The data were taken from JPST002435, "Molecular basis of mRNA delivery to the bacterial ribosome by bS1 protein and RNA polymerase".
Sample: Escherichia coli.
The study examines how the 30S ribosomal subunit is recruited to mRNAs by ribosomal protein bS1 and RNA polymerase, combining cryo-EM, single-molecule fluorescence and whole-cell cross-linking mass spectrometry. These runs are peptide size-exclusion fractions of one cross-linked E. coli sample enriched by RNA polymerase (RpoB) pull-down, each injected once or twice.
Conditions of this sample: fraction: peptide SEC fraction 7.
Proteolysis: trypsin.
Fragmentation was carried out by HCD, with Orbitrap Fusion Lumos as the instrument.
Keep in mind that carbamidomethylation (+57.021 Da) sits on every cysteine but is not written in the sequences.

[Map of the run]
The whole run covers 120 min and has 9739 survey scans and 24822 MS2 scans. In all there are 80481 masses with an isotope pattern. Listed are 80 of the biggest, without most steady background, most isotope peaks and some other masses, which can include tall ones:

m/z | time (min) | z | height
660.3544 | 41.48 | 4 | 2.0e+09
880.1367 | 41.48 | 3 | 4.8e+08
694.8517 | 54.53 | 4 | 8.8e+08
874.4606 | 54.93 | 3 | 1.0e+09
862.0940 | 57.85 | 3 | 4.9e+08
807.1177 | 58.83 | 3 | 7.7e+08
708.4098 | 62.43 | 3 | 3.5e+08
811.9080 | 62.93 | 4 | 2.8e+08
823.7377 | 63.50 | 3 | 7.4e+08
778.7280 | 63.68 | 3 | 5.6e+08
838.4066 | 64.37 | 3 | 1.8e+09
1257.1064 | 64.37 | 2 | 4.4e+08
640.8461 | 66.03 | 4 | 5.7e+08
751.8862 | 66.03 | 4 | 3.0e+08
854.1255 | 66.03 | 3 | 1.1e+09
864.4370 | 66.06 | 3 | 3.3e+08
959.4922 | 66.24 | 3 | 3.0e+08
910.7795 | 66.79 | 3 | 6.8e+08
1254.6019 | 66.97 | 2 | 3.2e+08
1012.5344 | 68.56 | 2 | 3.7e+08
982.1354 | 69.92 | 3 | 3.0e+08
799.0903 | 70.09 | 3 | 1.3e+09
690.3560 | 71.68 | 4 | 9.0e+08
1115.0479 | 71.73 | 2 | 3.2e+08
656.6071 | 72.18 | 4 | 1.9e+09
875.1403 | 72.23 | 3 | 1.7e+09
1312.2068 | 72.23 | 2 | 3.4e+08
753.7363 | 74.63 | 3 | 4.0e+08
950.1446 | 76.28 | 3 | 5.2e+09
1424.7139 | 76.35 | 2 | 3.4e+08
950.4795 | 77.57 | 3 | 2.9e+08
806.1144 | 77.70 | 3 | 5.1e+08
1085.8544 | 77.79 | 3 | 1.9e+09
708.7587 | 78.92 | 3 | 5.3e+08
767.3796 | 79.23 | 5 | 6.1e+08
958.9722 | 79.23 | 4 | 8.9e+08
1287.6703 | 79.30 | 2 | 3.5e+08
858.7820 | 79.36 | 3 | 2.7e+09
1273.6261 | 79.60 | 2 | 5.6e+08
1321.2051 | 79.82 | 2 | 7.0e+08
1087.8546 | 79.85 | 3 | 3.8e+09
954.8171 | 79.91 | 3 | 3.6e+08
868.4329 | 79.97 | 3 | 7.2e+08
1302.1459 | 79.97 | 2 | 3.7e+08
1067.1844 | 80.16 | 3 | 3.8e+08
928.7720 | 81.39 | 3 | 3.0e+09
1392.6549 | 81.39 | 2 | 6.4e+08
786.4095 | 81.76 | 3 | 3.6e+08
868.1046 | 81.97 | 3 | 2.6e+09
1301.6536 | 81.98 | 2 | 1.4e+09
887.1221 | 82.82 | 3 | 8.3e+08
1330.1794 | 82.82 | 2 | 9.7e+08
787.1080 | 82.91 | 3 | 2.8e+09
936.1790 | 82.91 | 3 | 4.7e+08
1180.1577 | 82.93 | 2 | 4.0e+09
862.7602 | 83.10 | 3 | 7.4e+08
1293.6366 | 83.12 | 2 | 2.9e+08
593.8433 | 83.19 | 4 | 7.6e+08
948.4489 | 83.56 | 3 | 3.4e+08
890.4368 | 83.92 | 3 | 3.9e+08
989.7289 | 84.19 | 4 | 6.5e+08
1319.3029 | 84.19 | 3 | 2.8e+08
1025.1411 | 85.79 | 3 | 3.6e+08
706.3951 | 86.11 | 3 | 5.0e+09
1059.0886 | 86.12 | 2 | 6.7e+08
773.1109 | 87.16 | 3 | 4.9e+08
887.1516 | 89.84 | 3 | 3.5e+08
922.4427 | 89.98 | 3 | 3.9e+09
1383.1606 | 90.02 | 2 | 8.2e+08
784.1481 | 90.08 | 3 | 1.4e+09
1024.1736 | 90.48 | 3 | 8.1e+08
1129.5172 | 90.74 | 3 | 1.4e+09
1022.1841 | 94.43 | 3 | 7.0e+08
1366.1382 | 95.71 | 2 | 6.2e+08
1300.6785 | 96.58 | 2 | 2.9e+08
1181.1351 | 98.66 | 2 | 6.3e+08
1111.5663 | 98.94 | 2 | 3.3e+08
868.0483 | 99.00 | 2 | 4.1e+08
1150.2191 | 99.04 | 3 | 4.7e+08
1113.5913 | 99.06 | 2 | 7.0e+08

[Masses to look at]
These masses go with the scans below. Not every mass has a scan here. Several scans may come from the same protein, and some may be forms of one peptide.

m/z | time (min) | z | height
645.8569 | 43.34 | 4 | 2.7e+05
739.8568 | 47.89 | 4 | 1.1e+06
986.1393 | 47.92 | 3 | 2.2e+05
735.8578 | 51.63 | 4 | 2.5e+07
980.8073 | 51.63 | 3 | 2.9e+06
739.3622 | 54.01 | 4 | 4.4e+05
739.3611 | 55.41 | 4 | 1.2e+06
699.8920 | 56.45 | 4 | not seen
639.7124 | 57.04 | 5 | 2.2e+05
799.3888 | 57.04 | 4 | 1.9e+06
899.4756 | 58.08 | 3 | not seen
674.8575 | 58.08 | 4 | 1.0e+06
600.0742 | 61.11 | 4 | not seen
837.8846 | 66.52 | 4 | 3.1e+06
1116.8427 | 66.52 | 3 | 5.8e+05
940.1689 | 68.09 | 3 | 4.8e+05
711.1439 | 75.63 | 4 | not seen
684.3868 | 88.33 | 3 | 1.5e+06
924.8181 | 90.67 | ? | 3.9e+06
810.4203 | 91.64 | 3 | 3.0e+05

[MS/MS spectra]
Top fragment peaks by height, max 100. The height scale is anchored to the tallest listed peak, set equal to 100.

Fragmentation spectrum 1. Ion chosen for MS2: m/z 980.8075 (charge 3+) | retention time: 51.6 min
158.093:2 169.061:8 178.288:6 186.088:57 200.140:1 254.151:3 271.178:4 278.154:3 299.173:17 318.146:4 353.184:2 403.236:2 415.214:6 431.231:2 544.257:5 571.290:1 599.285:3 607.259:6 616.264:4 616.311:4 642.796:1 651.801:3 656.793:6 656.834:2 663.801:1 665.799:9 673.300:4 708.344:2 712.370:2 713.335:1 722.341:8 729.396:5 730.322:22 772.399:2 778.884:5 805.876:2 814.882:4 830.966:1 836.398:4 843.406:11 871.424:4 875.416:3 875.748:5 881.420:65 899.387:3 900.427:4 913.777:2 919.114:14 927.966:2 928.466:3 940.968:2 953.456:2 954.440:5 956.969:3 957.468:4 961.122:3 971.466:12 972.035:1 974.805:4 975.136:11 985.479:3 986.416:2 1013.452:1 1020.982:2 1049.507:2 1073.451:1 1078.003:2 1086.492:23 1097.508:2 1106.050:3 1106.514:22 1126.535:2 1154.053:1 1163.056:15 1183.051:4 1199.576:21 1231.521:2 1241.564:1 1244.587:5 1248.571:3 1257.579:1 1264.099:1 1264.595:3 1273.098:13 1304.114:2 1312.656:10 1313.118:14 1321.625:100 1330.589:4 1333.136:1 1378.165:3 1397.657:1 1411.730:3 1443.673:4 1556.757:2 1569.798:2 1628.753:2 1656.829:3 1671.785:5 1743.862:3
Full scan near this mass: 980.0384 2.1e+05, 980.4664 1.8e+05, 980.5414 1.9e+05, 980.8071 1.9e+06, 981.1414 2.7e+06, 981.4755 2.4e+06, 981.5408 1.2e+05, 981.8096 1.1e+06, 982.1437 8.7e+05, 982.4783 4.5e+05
Interpretation: ANLPGYLGNCHSSGTVILDQLGEEHMK
Estimated confidence: firm, 99%
Identified fragments:
y24^2+ 1321.625
y24^3+ 881.420
b2 186.088
y9 1086.492
y6 730.322
y20^2+ 1106.514
y10 1199.576
b3 299.173
y21^2+ 1163.056
y25^3+ 919.114
y24-17^2+ 1313.118
y23^2+ 1273.098
y8 971.466
prec-17^3+ 975.136
y7 843.406
y11 1312.656
b2-17 169.061
y3 415.214
y8-17 954.440
b7 729.396
y4 544.257
y22^2+ 1244.587
b17^2+ 871.424
b6 616.311
b16^2+ 814.882
int PGY 318.146
a3 271.178
prec-18^3+ 974.805
y5 673.300
b11^2+ 599.285
y16 1743.862
y12 1411.730
b18^2+ 13C 928.466
b21^2+ 1106.050
y2 278.154
y25^2+ 1378.165
b19^2+ 985.479
y23-17^2+ 1264.595
y15 1656.829
b20^2+ 1049.507
int LPGY 431.231
y19^2+ 1078.003
y11^2+ 656.834
b18^2+ 927.966
y14 1569.798
y18^2+ 1020.982
a2 158.093
b7-17 712.370
y17^2+ 940.968
y8-18 953.456
y20-18^2+ 1097.508
b16 1628.753
b16-18^2+ 805.876
y23-18^2+ 1264.099
b12^2+ 642.796
b26^2+ 1397.657
y21-18^2+ 1154.053

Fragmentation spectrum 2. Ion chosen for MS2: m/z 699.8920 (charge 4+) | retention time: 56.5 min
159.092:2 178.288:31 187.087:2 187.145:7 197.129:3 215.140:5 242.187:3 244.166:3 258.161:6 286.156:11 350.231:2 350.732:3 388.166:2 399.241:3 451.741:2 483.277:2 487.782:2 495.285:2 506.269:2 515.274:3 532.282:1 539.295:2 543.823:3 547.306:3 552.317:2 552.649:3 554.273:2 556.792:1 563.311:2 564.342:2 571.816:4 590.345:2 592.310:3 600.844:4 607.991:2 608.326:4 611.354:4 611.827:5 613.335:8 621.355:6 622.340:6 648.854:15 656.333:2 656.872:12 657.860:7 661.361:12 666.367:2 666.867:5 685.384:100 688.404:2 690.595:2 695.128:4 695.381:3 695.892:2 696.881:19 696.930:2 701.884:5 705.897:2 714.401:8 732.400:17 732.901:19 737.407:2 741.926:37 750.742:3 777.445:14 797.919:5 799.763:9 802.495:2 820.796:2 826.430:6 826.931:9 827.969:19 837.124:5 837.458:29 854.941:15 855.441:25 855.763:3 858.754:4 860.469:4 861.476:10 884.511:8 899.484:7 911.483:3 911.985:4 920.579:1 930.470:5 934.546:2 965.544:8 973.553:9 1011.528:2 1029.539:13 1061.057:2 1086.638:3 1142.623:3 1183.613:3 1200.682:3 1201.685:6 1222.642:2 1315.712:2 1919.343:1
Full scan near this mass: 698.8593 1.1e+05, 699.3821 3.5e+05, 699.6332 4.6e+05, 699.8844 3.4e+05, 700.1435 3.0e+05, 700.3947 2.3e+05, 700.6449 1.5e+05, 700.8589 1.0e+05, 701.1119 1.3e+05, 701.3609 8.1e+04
Interpretation: TLSSQHYLVITALGADRPGIVNTITR
Estimated confidence: good, 90%
Identified fragments:
y13^2+ 685.384
y14^2+ 741.926
y16^2+ 827.969
b12-18^2+ 648.854
y15^2+ 777.445
b9 1029.539
y12^2+ 656.872
y24^3+ 861.476
b16-18^2+ 826.931
y17^2+ 884.511
b11-18^2+ 613.335
b13^2+ 714.401
b12^2+ 657.860
a2 187.145
y11^2+ 621.355
b11^2+ 622.340
b8 930.470
b2 215.140
b10^2+ 571.816
b10 1142.623
b9^2+ 515.274
y16^3+ 13C 552.649
b2-18 197.129
y16^3+ 552.317
b9-18^2+ 506.269
b9-18 1011.528
Further peaks fit a co-eluting peptide: VWIFKGEILGGMAAVEQPEKPAAQPK, 4+, precursor 699.38. Ions: y2 244.166, b2 286.156, b3 399.241, y6 611.354, b7 860.469, y9 965.544, b8 973.553, b9 1086.638, b11 1200.682, y11 1222.642

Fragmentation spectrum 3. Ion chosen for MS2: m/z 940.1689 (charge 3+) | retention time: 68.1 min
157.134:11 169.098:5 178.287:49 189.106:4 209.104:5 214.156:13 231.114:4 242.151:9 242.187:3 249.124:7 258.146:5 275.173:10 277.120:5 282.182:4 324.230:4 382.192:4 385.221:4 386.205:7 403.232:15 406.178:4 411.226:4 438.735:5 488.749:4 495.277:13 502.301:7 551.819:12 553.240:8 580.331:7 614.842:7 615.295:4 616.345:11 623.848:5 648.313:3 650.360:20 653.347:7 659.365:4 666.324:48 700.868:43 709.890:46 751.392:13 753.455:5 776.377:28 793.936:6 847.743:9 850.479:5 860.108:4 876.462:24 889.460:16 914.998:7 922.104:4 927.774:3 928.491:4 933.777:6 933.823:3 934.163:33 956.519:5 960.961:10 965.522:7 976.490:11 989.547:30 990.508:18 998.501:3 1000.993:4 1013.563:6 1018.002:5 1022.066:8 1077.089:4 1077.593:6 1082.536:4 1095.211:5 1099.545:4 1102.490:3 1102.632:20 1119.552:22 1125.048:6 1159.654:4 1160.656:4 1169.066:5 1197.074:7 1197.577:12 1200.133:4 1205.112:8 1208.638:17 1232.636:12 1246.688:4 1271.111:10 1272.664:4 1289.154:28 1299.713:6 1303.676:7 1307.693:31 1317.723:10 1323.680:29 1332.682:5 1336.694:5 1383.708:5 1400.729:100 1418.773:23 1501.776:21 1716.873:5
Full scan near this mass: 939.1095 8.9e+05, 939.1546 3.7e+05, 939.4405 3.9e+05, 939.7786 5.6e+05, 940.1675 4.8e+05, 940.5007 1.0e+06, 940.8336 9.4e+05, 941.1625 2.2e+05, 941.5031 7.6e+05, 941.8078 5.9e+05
Interpretation: AHSEQIPIILGSATPALETLCNVQQK
Estimated confidence: firm, 99%
Identified fragments:
y12 1400.729
b6 666.324
b14^2+ 709.890
y12^2+ 700.868
prec-18^3+ 934.163
b9 989.547
y6 776.377
b8 876.462
b14 1418.773
y9 1119.552
y13 1501.776
b13-18^2+ 650.360
b10 1102.632
y8 990.508
b23^2+ 1208.638
y7 889.460
y3 403.232
y13^2+ 751.392
int QI-28 214.156
b9^2+ 495.277
y10 1232.636
b10^2+ 551.819
y5 616.345
b13 1317.723
y2 275.173
int QI 242.151
b5 553.240
b20^2+ 1022.066
y11 1303.676
b11^2+ 580.331
b18^2+ 914.998
y3-17 386.205
y4 502.301
b19^2+ 965.522
b12-18^2+ 614.842
b16^2+ 793.936
b13-18 1299.713
y20^2+ 13C 1077.593
b2 209.104
b25^2+ 1336.694
b19-18^2+ 956.519
b8^2+ 438.735
int PA 169.098
b12^2+ 623.848
y2-17 258.146
y16 1716.873
b17^2+ 850.479
y12-17 1383.708
b13^2+ 659.365
b11 13C 1160.656
b24^2+ 1272.664
b11 1159.654
y3-18 385.221
int IPI 324.230
b12 1246.688
int PALE 411.226
y20^2+ 1077.089
b23-17^2+ 1200.133
int PAL 282.182
b7^2+ 382.192
b6-18 648.313

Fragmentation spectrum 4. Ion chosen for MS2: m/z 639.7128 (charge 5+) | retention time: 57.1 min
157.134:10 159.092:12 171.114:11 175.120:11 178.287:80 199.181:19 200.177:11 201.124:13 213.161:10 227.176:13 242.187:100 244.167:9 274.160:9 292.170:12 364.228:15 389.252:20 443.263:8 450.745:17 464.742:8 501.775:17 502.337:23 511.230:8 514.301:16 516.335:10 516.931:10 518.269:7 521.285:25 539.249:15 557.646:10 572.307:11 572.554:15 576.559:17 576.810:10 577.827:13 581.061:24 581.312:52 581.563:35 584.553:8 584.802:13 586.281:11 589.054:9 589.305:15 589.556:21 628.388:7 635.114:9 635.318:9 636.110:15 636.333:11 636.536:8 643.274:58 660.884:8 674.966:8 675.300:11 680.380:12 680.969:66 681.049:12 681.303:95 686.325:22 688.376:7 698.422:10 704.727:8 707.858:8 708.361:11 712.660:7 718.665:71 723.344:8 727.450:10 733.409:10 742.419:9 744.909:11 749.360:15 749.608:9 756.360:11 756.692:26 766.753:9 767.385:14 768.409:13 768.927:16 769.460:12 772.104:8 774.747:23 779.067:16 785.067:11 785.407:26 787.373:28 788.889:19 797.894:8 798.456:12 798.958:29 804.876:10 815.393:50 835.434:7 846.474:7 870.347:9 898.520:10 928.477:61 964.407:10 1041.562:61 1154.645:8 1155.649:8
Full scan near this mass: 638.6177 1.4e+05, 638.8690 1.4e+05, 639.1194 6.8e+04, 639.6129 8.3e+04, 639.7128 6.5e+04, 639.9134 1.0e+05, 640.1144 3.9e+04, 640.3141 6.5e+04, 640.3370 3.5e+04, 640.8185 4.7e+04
Interpretation: SLLRDDDILILTADHGCDPTWTGTDHTR
Estimated confidence: good, 90%
Identified fragments:
y18^3+ 13C 681.303
y19^3+ 718.665
y18^3+ 680.969
b9 1041.562
b8 928.477
y17^3+ 643.274
b7 815.393
y7 787.373
y20^3+ 13C 756.692
b9^2+ 521.285
y6 686.325
b14-18^2+ 768.927
prec-18^5+ 636.110
b10^2+ 577.827
b2 201.124
imm. W 159.092
y10^2+ 586.281
y20^3+ 756.360
y1 175.120
y17^2+ 964.407
b8^2+ 464.742
b10 13C 1155.649
b10 1154.645
y4-17 511.230

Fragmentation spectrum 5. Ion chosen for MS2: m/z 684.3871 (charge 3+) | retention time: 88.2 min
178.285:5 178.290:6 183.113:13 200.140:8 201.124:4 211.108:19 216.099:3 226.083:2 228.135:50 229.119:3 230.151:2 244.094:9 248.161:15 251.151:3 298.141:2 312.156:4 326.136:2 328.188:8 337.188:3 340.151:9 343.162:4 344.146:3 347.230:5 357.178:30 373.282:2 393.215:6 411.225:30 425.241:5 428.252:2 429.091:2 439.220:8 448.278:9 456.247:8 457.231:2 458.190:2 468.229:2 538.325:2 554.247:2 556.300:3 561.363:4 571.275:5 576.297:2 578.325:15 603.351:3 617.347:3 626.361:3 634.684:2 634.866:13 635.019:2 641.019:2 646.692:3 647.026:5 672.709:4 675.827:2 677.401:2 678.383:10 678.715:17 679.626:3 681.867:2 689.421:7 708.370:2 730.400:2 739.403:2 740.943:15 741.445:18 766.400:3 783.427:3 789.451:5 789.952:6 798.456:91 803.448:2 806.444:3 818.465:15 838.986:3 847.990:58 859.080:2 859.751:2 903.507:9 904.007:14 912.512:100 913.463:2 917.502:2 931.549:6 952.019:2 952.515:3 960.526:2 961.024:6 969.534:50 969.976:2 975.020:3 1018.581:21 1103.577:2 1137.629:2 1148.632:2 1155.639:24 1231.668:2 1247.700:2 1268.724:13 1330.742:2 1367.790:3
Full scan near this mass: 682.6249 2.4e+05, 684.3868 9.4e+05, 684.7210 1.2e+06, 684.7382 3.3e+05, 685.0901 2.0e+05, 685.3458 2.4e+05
Interpretation: LNEVDLVLHSLEQITVTK
Estimated confidence: firm, 99%
Identified fragments:
y16^2+ 912.512
y14^2+ 798.456
y15^2+ 847.990
b2 228.135
y17^2+ 969.534
b3 357.178
y10 1155.639
y9 1018.581
b2-17 211.108
y13^2+ 13C 741.445
prec-17^3+ 678.715
y13^2+ 740.943
y2 248.161
y10^2+ 578.325
y7 818.465
y16-17^2+ 904.007
y11 1268.724
y11^2+ 634.866
int SL-18 183.113
prec-18^3+ 678.383
int NE 244.094
y4 448.278
y16-18^2+ 903.507
b3-17 340.151
int VDL 328.188
a2 200.140
b4-17 439.220
b4 456.247
y6 689.421
y17-17^2+ 961.024
y8 931.549
y14-18^2+ 13C 789.952
y3 347.230
y17^3+ 13C 647.026
y14-18^2+ 789.451
b5 571.275
y5 561.363
int SL 201.124
int NEV 343.162
int NE-28 216.099
int EV 229.119
int EVD 344.146
b11^2+ 617.347
int LH 251.151
b7-17 766.400
y15-18^2+ 838.986
b7 783.427
y17^3+ 646.692
y12 1367.790
y17-18^2+ 960.526
y10-18 1137.629
int EVD-18 326.136
b10-17 1103.577
int EVDL 457.231
a4 428.252
y2-18 230.151
b12^2+ 681.867
int NEVD 458.190
b5-17 554.247
int NE-18 226.083

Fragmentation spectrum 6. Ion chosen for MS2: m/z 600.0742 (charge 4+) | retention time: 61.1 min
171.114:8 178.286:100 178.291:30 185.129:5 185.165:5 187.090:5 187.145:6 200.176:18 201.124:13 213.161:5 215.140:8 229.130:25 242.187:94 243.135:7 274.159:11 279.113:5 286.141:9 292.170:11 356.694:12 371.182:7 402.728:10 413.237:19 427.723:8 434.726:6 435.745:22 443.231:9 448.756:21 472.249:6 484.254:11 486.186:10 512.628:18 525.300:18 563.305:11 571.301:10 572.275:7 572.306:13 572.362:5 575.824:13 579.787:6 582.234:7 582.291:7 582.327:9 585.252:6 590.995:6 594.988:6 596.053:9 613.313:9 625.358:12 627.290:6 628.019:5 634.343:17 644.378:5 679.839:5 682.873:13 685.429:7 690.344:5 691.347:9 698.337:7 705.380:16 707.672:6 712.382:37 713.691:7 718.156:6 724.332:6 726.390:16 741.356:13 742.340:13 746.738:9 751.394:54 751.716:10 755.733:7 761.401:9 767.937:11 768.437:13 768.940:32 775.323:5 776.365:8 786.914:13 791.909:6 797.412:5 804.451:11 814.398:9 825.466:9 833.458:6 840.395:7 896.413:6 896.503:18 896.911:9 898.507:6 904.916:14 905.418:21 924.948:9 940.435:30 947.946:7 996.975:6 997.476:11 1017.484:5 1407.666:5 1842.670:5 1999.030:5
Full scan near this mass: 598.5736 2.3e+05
Interpretation: HIYAQVIAPN(+0.98)GSEVLVAASTVEK
Estimated confidence: good, 85%
Identified fragments:
y15^2+ 751.394
b6 712.382
b8^2+ 448.756
b7^2+ 413.237
b8 896.503
y6 634.343
y7 705.380
y16^2+ 786.914
b6^2+ 356.694
y8 804.451
y5 563.305
y8^2+ 402.728
int PN(+0.98)GSE 486.186
b5 613.313
b7 825.466
b13^2+ 691.347
int PN(+0.98)GSEV 585.252

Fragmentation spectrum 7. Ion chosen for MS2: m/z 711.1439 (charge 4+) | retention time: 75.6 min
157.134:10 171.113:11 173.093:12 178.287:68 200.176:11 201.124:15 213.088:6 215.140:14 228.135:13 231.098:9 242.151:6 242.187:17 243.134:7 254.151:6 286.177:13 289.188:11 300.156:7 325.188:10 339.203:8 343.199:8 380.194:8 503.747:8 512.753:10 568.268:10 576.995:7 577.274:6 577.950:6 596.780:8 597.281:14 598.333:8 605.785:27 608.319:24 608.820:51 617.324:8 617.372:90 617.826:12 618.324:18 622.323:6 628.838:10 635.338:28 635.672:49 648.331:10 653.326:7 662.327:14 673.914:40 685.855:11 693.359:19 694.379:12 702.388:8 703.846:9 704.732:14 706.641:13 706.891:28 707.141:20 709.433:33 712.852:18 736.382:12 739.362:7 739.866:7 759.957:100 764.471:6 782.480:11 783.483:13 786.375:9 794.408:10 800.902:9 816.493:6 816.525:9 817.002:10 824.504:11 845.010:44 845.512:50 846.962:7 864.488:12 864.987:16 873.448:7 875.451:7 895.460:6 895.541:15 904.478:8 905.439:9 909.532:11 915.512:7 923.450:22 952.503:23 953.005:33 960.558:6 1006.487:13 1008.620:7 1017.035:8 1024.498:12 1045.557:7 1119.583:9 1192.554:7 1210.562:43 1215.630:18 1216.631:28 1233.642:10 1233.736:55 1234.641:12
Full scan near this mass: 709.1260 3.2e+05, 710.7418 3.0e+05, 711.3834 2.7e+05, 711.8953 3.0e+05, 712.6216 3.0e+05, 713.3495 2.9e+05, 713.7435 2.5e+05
Interpretation: LEHIEATETEGITALPGAIALLSHLNK
Estimated confidence: firm, 99%
Identified fragments:
y15^2+ 759.957
y12^2+ 617.372
y12 1233.736
y17^2+ 13C 845.512
y17^2+ 845.010
b11 1210.562
y13^2+ 673.914
y14^2+ 709.433
prec-17^4+ 706.891
b11^2+ 605.785
b8 923.450
prec-17^4+ 13C 707.141
b6 693.359
b13^2+ 712.852
int LS 201.124
y8 895.541
a2 215.140
b12^2+ 662.327
int ITA 286.177
int LN 228.135
prec-18^4+ 706.641
b9-18 1006.487
int AT 173.093
b9 1024.498
int GI 171.113
y7 824.504
y18^2+ 909.532
b10-18^2+ 568.268
b7 794.408
y16^2+ 13C 817.002
b9^2+ 512.753
b8-18 905.439
b13-18^2+ 703.846
int TE 231.098
b3 380.194
y5 598.333
int GITA 343.199
b11-18^2+ 596.780
int ALPG 339.203
b9-18^2+ 503.747
b11-18 1192.554
b14-18^2+ 13C 739.866
y9 1008.620
b2 243.134
b14-18^2+ 739.362
int EGI 300.156
b12-18^2+ 653.326
int GAI 242.151
a8 895.460
b10^2+ 577.274
b5 622.323
int TE-18 213.088
y16^2+ 816.493

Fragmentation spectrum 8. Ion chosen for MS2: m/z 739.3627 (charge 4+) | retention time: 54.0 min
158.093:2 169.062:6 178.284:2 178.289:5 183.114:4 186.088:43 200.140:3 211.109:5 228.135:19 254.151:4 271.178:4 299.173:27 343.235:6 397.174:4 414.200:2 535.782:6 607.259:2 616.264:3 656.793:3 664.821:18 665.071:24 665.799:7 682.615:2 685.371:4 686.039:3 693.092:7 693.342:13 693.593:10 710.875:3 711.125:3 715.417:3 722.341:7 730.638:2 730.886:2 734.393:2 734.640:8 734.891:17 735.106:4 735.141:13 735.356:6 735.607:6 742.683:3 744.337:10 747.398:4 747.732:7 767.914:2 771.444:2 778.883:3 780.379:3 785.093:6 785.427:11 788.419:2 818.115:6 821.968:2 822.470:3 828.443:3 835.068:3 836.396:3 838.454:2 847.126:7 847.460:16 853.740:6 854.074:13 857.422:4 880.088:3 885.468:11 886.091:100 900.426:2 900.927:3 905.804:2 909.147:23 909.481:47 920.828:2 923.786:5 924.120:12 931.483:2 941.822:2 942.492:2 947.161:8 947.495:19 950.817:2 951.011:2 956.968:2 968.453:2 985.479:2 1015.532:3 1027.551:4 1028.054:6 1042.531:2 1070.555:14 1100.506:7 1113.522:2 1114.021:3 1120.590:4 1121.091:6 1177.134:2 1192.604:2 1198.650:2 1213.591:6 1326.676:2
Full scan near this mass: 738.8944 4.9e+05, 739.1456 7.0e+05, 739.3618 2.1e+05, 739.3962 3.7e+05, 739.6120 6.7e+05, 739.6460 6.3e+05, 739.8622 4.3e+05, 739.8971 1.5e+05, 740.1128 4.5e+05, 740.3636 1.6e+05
Interpretation: ANLPGYLGNCHSSGTVILDQLGE(+14.02)EHMK
Estimated confidence: speculative, 20%
Also possible: ANLPGYLGNCHSSGTVILDQLGEE(+14.02)HMK (speculative, 20%)
Identified fragments, assuming the first:
y24^3+ 886.091
b2 186.088
b3 299.173
y24^4+ 13C 665.071
y24^4+ 664.821
y25^4+ 13C 693.342
y23^3+ 13C 854.074
y25^3+ 13C 924.120
y6 744.337
y25^4+ 13C2 693.593
y25^4+ 693.092
y9 1100.506
y23^3+ 853.740
b2-17 169.062
prec-17^4+ 13C2 735.607
y10 1213.591
prec-17^4+ 13C 735.356
y25^3+ 923.786
prec-17^4+ 735.106
y7 857.422
a3 271.178
y21^3+ 780.379
y20^2+ 13C 1114.021
y20^3+ 742.683
y8 985.479
int DQLG 414.200
y11 1326.676
y8-17 968.453
a2 158.093
y20^2+ 1113.522

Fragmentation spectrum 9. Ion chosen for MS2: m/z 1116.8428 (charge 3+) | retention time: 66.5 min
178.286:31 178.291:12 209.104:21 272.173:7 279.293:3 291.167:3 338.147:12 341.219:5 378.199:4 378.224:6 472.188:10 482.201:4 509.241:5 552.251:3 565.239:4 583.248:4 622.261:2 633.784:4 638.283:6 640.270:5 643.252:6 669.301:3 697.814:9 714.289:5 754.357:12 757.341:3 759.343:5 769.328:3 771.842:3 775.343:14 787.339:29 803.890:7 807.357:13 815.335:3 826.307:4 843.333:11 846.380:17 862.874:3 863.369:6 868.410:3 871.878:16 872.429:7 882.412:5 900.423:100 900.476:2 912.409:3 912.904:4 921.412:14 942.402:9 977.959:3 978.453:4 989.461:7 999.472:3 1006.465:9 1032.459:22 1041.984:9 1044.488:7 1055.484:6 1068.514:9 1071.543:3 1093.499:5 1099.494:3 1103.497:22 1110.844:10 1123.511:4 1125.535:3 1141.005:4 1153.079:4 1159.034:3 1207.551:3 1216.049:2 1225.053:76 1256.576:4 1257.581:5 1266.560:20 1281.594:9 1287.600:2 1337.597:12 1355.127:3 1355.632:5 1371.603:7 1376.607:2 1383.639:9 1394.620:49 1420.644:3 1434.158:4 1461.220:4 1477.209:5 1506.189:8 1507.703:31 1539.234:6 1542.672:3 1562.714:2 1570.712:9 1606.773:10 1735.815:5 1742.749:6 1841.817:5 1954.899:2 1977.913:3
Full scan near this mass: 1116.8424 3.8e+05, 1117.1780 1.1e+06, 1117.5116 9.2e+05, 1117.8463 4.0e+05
Interpretation: AHEGSTGFIPAGMDGNAEVIGAYAWAHEMSSGK
Estimated confidence: firm, 99%
Identified fragments:
b9 900.423
y24^2+ 1225.053
y13 1394.620
y14 1507.703
b8 787.339
y9 1032.459
y10 1103.497
b2 209.104
y11 1266.560
y8 846.380
b18^2+ 871.878
b19^2+ 921.412
y7 775.343
b17^2+ 807.357
y14^2+ 754.357
b3 338.147
y12 1337.597
int PAGMD 472.188
y15 1606.773
prec-18^3+ 1110.844
y25^2+ 1281.594
b21^2+ 1006.465
y13^2+ 697.814
y27^2+ 1383.639
b11 1068.514
b22^2+ 1041.984
y31^2+ 1570.712
y30^2+ 1506.189
b14 1371.603
y15^2+ 803.890
a9 872.429
y19^2+ 989.461
b18 1742.749
y6 638.283
b18-17^2+ 863.369
y26^2+ 13C 1355.632
y5 509.241
b9-18 882.412
b19 1841.817
b7 640.270
y16 1735.815
a8 759.343
int VIGA 341.219
b13 13C 1257.581
b5 482.201
y22^2+ 1141.005
y4 378.199
b6-18 565.239
b20^2+ 13C 978.453
y28^2+ 1434.158
b6 583.248
y11^2+ 633.784
b13 1256.576
b23^2+ 1123.511
b19-17^2+ 912.904
b24^2+ 1159.034
b18-18^2+ 862.874
b16^2+ 771.842
y3 291.167
b12 1125.535
b28^2+ 1420.644
b8-18 769.328
y10^2+ 552.251
y26^2+ 1355.127
b20^2+ 977.959
b19-18^2+ 912.409
y19 1977.913
y12^2+ 669.301
y16^2+ 868.410
b16 1542.672
y24-18^2+ 1216.049
b7-18 622.261
b20 1954.899
b26^2+ 1287.600
y13-18 1376.607

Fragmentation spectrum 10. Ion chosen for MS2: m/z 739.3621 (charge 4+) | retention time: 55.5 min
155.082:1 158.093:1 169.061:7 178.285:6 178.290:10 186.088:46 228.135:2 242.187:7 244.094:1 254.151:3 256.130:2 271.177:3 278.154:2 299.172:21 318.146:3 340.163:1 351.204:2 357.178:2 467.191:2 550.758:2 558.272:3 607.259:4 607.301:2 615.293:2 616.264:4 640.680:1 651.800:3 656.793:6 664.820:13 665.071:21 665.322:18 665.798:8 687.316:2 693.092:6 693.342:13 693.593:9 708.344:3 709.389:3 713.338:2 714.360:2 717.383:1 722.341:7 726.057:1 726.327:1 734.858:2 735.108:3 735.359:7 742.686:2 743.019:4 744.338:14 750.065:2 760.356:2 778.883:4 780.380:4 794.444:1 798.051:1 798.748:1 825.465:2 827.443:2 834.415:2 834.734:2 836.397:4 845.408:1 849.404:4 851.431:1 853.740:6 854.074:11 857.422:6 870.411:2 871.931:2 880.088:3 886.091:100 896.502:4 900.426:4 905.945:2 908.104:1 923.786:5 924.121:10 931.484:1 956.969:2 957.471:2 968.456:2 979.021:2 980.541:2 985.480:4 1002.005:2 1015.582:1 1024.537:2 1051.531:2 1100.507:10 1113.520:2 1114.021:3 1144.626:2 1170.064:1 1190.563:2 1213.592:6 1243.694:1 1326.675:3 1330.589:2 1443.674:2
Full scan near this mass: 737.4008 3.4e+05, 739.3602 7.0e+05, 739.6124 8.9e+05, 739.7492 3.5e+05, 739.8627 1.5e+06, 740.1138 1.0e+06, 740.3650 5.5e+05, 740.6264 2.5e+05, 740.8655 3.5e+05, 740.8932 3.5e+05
Against scan 1, the neutral mass is about 14.02 Da heavier. Recurring here: scan 1's b2, b3 and y2. Shifted by that mass: scan 1's y4 to 558.272, y5 to 687.316, y6 to 744.338, y7 to 857.422, y8 to 985.480.
Interpretation: ANLPGYLGNCHSSGTVILDQLGEE(+14.02)HMK
Estimated confidence: fair, 80%
Also possible: ANLPGYLGNCHSSGTVILDQLGE(+14.02)EHMK (speculative, 5%)
Identified fragments, assuming the first:
y24^3+ 886.091
b2 186.088
b3 299.172
y24^4+ 13C 665.071
y24^4+ 13C2 665.322
y6 744.338
y25^4+ 13C 693.342
y24^4+ 664.820
y23^3+ 13C 854.074
y9 1100.507
y25^3+ 13C 924.121
y25^4+ 13C2 693.593
prec-17^4+ 13C 735.359
b2-17 169.061
y23^3+ 853.740
y10 1213.592
y25^4+ 693.092
y7 857.422
y25^3+ 923.786
y20^3+ 13C 743.019
y8 985.480
y21^3+ 780.380
prec-17^4+ 735.108
y20^2+ 13C 1114.021
y11 1326.675
a3 271.177
y4 558.272
int PGY 318.146
y22^3+ 834.734
int NL 228.135
prec-18^4+ 734.858
y2 278.154
y20^3+ 742.686
y10^2+ 607.301
y8-17 968.456
y5 687.316
y20^2+ 1113.520
int GEE(+14.02)H 467.191
b23-17^2+ 1190.563
int LDQ 357.178
y9^2+ 550.758
int DQ 244.094
y6-18 726.327
y21^2+ 1170.064
int PG 155.082
a2 158.093

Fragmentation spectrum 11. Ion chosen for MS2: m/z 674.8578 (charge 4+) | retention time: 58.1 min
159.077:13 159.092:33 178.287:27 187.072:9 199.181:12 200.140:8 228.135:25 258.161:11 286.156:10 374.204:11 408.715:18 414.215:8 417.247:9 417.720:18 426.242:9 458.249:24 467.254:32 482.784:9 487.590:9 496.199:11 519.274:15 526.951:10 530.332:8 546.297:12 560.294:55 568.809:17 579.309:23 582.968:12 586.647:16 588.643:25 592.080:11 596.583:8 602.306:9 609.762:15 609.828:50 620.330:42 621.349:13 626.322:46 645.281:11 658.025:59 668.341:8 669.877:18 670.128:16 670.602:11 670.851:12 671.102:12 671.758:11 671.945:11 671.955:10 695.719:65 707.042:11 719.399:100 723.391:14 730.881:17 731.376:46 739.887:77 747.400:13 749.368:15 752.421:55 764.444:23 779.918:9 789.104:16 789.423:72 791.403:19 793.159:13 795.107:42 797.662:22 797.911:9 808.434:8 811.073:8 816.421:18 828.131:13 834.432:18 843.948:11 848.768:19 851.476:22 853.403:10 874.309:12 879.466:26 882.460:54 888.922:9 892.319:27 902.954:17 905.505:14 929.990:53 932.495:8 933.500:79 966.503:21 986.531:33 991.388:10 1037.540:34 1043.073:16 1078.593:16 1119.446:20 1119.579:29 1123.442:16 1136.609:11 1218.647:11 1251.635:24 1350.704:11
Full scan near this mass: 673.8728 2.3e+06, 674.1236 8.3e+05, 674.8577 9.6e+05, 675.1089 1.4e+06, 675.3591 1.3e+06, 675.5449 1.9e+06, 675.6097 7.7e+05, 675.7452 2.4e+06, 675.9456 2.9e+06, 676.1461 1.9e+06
Interpretation: PRPPMPASVWVQVDVADSPHLIER
Estimated confidence: firm, 99%
Identified fragments:
b9 933.500
y13^2+ 739.887
y14^2+ 789.423
b10^2+ 560.294
y15^2+ 882.460
b11^2+ 609.828
y13-17^2+ 731.376
y11^2+ 626.322
y9 1037.540
imm. W 159.092
b9^2+ 467.254
b10 1119.579
y15^3+ 588.643
int VQ 228.135
b9-18^2+ 458.249
y11 1251.635
y6 764.444
b5 579.309
y7 851.476
y8 966.503
b8 834.432
b8-18 816.421
b8-18^2+ 408.715
b8^2+ 417.720
y10^2+ 568.809
y13-18^2+ 730.881
y9^2+ 519.274
a9 905.505
b13^2+ 723.391
b7 747.400
int AS 159.077
prec-17^4+ 13C2 671.102
prec-17^4+ 13C 670.851
int VW-28 258.161
y12 1350.704
prec-17^4+ 670.602
y10 1136.609
b7^2+ 374.204
b11 1218.647
int VW 286.156
y7^2+ 426.242
int AD 187.072
y3 417.247
int WVQ 414.215
int VQ-28 200.140
y4 530.332

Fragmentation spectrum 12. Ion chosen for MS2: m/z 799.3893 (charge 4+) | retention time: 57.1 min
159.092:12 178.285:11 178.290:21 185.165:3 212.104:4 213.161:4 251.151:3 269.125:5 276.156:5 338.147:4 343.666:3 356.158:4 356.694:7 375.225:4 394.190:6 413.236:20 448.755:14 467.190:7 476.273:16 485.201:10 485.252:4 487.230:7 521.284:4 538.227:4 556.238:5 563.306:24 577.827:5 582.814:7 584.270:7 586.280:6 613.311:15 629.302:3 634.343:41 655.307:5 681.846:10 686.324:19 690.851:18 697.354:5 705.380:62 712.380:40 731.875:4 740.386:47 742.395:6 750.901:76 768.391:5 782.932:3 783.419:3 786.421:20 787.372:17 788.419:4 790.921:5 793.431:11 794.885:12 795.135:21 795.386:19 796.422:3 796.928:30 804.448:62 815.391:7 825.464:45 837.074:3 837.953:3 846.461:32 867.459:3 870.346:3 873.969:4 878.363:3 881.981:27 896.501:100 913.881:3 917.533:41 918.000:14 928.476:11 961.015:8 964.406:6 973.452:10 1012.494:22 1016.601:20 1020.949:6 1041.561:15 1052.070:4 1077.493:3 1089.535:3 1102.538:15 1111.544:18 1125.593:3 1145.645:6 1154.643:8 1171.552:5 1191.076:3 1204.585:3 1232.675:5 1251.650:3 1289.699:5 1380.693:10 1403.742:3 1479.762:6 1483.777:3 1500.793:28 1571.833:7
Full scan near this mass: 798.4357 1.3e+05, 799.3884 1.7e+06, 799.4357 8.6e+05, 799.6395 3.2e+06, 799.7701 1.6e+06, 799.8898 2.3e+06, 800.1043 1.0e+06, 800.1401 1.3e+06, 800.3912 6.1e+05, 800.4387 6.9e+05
The same neutral mass as scan 4, at another charge and at about the same time. Recurring here: scan 4's b9, b9^2+, b10, b10^2+, y6, y7, y10^2+ and y17^2+.
Interpretation: SLLRDDDILILTADHGCDPTWTGTDHTR
Estimated confidence: good, 90%
Identified fragments:
b15^2+ 846.461
b18^2+ 1012.494
prec-17^4+ 795.135
prec-17^4+ 13C 795.386
y6 686.324
b20^2+ 1111.544
y7 787.372
b9 1041.561
b20-18^2+ 1102.538
imm. W 159.092
prec-18^4+ 794.885
b8 928.476
y8 973.452
b10 1154.643
b7 815.391
y8^2+ 487.230
y17^2+ 964.406
y7^2+ 394.190
y10^2+ 586.280
y18^2+ 1020.949
y10 1171.552
b10^2+ 577.827
b9^2+ 521.284
y5 629.302
b21^2+ 1204.585
y19^2+ 1077.493
y6^2+ 343.666
y15^2+ 878.363
b22^3+ 837.074
y16^2+ 913.881

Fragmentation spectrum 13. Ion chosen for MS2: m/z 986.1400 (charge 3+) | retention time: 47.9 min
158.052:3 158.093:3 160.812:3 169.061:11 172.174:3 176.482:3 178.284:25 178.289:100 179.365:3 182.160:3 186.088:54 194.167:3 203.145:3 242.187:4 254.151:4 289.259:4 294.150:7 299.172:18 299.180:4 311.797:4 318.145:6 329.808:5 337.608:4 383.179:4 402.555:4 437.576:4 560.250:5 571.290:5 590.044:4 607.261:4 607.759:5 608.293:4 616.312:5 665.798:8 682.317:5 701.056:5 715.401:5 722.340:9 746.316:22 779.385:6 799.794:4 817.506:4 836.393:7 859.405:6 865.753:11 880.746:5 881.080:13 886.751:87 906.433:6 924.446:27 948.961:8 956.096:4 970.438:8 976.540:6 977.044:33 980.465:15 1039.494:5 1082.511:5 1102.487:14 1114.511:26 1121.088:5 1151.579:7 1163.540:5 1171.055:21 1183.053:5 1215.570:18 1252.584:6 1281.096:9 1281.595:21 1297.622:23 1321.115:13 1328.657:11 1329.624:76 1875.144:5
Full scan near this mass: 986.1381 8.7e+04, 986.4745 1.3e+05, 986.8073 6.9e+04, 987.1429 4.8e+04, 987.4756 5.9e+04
Compared with scan 1, the neutral mass is about 16.00 Da heavier. Recurring here: scan 1's b2, b3 and b6. Shifted by that mass: that scan's y2 to 294.150, y4 to 560.250, y6 to 746.316, y7 to 859.405, y9 to 1102.487.
Interpretation: ANLPGYLGNCHSSGTVILDQLGEEHM(+15.99)K
Estimated confidence: firm, 99%
Identified fragments:
y24^3+ 886.751
y24^2+ 1329.624
b2 186.088
y25^3+ 924.446
y20^2+ 1114.511
y24-64^2+ 1297.622
y6 746.316
y23^2+ 13C 1281.595
y21^2+ 1171.055
b3 299.172
y10 1215.570
prec-17^3+ 980.465
y9 1102.487
y24-17^2+ 1321.115
b2-17 169.061
y11 1328.657
y23^2+ 1281.096
y8-17 970.438
y17^2+ 948.961
y10-64 1151.579
y2 294.150
int PGY 318.145
y22^2+ 1252.584
y7 859.405
y20-64^2+ 1082.511
y6-64 682.317
y4 560.250
b6 616.312
y10^2+ 608.293
a2 158.093

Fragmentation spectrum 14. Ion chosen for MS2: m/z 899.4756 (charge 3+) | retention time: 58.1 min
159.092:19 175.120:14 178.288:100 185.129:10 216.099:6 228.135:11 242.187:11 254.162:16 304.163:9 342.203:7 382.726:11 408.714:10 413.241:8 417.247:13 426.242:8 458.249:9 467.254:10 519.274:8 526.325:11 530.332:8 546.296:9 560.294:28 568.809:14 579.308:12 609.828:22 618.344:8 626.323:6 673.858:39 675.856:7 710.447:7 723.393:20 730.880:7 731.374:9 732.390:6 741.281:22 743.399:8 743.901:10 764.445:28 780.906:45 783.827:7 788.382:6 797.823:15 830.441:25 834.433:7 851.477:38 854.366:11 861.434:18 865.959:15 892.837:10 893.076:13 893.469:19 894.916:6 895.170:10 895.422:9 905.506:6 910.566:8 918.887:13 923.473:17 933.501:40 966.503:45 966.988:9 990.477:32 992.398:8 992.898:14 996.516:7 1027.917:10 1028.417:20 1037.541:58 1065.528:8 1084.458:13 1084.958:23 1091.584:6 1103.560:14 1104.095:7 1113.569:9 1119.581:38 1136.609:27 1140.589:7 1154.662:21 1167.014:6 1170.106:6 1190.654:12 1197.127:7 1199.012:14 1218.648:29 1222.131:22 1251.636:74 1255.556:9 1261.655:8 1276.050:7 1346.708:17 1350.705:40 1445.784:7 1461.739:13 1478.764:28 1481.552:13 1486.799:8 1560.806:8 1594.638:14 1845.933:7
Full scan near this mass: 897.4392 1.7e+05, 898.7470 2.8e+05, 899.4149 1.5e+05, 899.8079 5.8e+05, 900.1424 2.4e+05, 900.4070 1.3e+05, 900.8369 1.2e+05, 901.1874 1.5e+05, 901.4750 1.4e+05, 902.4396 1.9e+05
Same neutral mass as scan 11, at another charge and at about the same time. Recurring here: scan 11's y8, y9, y9^2+, y10, y10^2+, y11, y11^2+ and y12.
Interpretation: PRPPMPASVWVQVDVADSPHLIER
Estimated confidence: firm, 99%
Identified fragments:
y11 1251.636
y9 1037.541
y8 966.503
b14^2+ 780.906
y12 1350.705
b9 933.501
b12^2+ 673.858
y7 851.477
b10 1119.581
b11 1218.648
y6 764.445
y13 1478.764
b10^2+ 560.294
y10 1136.609
b15^2+ 830.441
b11^2+ 609.828
y22^2+ 1222.131
b13^2+ 723.393
prec-18^3+ 893.469
imm. W 159.092
b17^2+ 923.473
b12 1346.708
b2 254.162
b16^2+ 865.959
y1 175.120
y10^2+ 568.809
y3 417.247
y13-17 1461.739
a11 1190.654
b5 579.308
y6^2+ 382.726
int VQ 228.135
b9^2+ 467.254
b8-18^2+ 408.714
y2 304.163
b18^2+ 966.988
y13-17^2+ 731.374
b9-18^2+ 458.249
y7^2+ 426.242
y9^2+ 519.274
y4 530.332
b14 1560.806
b23^2+ 1261.655
b17 1845.933
y12^2+ 675.856
y13-18^2+ 730.880
b21^2+ 1140.589
b22^2+ 1197.127
b13 1445.784
b8 834.433
a9 905.506
a10 1091.584
y11^2+ 626.323

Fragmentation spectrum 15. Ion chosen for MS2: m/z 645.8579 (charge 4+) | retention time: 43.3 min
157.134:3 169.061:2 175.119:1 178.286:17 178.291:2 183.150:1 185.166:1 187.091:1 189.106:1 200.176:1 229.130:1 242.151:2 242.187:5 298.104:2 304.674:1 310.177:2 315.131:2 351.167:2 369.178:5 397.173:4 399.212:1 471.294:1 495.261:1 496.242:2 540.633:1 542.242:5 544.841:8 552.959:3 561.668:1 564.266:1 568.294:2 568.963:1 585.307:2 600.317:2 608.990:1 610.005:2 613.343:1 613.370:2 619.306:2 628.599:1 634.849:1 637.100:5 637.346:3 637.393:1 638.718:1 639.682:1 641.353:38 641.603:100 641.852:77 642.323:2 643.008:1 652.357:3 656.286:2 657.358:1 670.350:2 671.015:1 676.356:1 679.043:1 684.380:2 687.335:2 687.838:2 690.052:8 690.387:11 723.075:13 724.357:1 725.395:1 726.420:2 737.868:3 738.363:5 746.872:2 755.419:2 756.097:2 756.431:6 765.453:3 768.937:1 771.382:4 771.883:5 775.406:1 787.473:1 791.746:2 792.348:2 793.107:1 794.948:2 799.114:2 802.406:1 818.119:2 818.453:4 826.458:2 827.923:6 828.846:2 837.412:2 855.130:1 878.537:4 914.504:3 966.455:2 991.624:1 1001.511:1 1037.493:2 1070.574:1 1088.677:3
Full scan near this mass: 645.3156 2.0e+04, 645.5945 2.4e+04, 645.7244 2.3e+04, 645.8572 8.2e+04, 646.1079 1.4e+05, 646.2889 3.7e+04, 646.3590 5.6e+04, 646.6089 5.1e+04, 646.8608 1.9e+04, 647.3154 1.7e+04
Interpretation: QGEVVLQTHHPEHPLLQTLLYK
Estimated confidence: firm, 99%
Identified fragments:
prec-17^4+ 641.603
prec-17^4+ 13C 641.852
prec-18^4+ 641.353
y18^3+ 723.075
y17^3+ 13C 690.387
y17^3+ 690.052
y9^2+ 544.841
b13-17^2+ 738.363
y7 878.537
b4-17 397.173
y21^3+ 13C 818.453
y6 765.453
y9 1088.677
y16^3+ 652.357
b13-18^2+ 737.868
y12^2+ 726.420
y13^2+ 794.948
y2 310.177
b3-17 298.104
b13^2+ 746.872
y21^3+ 818.119
y20^3+ 799.114
y19^3+ 756.097
int LQ 242.151
b3 315.131
b2-17 169.061
b5-17 496.242
b15^3+ 568.294
y10^2+ 613.370
y5 637.393
b19-18^2+ 1070.574
y8 991.624
b5-18 495.261

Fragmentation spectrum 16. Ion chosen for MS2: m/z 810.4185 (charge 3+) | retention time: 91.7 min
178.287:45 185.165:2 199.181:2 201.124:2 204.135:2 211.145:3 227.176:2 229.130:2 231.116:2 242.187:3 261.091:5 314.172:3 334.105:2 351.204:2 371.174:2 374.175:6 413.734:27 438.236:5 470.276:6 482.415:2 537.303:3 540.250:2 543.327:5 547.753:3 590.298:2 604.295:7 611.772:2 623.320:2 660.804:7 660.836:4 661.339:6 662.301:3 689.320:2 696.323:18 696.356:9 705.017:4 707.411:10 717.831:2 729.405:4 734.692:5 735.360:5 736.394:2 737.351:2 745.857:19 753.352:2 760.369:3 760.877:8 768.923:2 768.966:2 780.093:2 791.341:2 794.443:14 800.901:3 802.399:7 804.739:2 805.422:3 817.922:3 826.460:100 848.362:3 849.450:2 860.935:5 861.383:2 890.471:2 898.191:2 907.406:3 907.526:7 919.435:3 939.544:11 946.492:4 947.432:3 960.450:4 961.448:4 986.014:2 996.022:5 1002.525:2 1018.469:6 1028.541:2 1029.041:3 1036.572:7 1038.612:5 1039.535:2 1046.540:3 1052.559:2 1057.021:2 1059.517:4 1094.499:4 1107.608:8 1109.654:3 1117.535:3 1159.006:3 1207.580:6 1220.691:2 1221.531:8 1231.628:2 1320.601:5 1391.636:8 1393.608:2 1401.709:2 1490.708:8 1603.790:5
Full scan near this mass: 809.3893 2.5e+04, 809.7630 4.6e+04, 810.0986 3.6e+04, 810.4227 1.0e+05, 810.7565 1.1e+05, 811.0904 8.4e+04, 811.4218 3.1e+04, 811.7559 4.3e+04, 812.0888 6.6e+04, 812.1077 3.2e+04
Interpretation: EMLPLCYQEGVAVIPWSPLAR
Estimated confidence: firm, 98%
Identified fragments:
y7 826.460
y7^2+ 413.734
y8 939.544
b13 1490.708
b10 1221.531
b12 1391.636
b3 374.175
y8^2+ 470.276
b11 1320.601
b14 1603.790
y9 1038.612
b2 261.091
y5 543.327
y6 729.405
y10 1109.654
y18^2+ 13C 1029.041
b7 907.406
int PLCYQ 662.301
int PLC 371.174
int PLCYQE 791.341
y2-17 229.130
y18^2+ 1028.541
prec-17^3+ 804.739

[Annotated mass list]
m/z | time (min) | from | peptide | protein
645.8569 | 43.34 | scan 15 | QGEVVLQTHHPEHPLLQTLLYK | priA
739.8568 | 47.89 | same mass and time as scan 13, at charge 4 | ANLPGYLGNCHSSGTVILDQLGEEHM(+15.99)K | deoB
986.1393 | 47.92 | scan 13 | ANLPGYLGNCHSSGTVILDQLGEEHM(+15.99)K | deoB
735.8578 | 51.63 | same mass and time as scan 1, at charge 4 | ANLPGYLGNCHSSGTVILDQLGEEHMK | deoB
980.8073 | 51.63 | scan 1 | ANLPGYLGNCHSSGTVILDQLGEEHMK | deoB
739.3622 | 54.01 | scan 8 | ANLPGYLGNCHSSGTVILDQLGE(+14.02)EHMK (only a guess) | deoB, if the peptide is right
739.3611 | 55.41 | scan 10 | ANLPGYLGNCHSSGTVILDQLGEE(+14.02)HMK (site uncertain) | deoB
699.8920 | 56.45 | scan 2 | TLSSQHYLVITALGADRPGIVNTITR | gcvR
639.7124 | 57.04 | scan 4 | SLLRDDDILILTADHGCDPTWTGTDHTR | deoB
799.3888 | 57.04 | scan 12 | SLLRDDDILILTADHGCDPTWTGTDHTR | deoB
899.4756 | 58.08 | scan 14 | PRPPMPASVWVQVDVADSPHLIER | gcvR
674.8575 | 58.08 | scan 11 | PRPPMPASVWVQVDVADSPHLIER | gcvR
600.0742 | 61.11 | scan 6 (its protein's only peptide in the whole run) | HIYAQVIAPN(+0.98)GSEVLVAASTVEK | rplR (rests on one peptide)
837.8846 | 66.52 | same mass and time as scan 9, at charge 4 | AHEGSTGFIPAGMDGNAEVIGAYAWAHEMSSGK | deoB
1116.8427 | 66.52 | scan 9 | AHEGSTGFIPAGMDGNAEVIGAYAWAHEMSSGK | deoB
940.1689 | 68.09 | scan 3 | AHSEQIPIILGSATPALETLCNVQQK | priA
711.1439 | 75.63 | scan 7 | LEHIEATETEGITALPGAIALLSHLNK | hxpA
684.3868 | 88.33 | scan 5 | LNEVDLVLHSLEQITVTK | hxpA
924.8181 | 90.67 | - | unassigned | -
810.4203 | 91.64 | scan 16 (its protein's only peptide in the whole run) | EMLPLCYQEGVAVIPWSPLAR | yajO (rests on one peptide)

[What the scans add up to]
- Scans 1, 4, 9, 10, 12 and 13: 3 peptides of Phosphopentomutase (deoB, P0A6K8). These scans cover residues 64-96, 136-162 and 334-361 of its 407 residues. Scan 8 may belong here too.
- Scans 2, 11 and 14: 2 peptides of Glycine cleavage system transcriptional repressor (gcvR, P0A9I3). These scans cover residues 2-27 and 88-111 of its 190 residues.
- Scans 3 and 15: 2 peptides of Replication restart protein PriA (priA, P17888). These scans cover residues 345-370 and 591-612 of its 732 residues.
- Scans 5 and 7: 2 peptides of Hexitol phosphatase A (hxpA, P77625). These scans cover residues 71-97 and 190-207 of its 216 residues.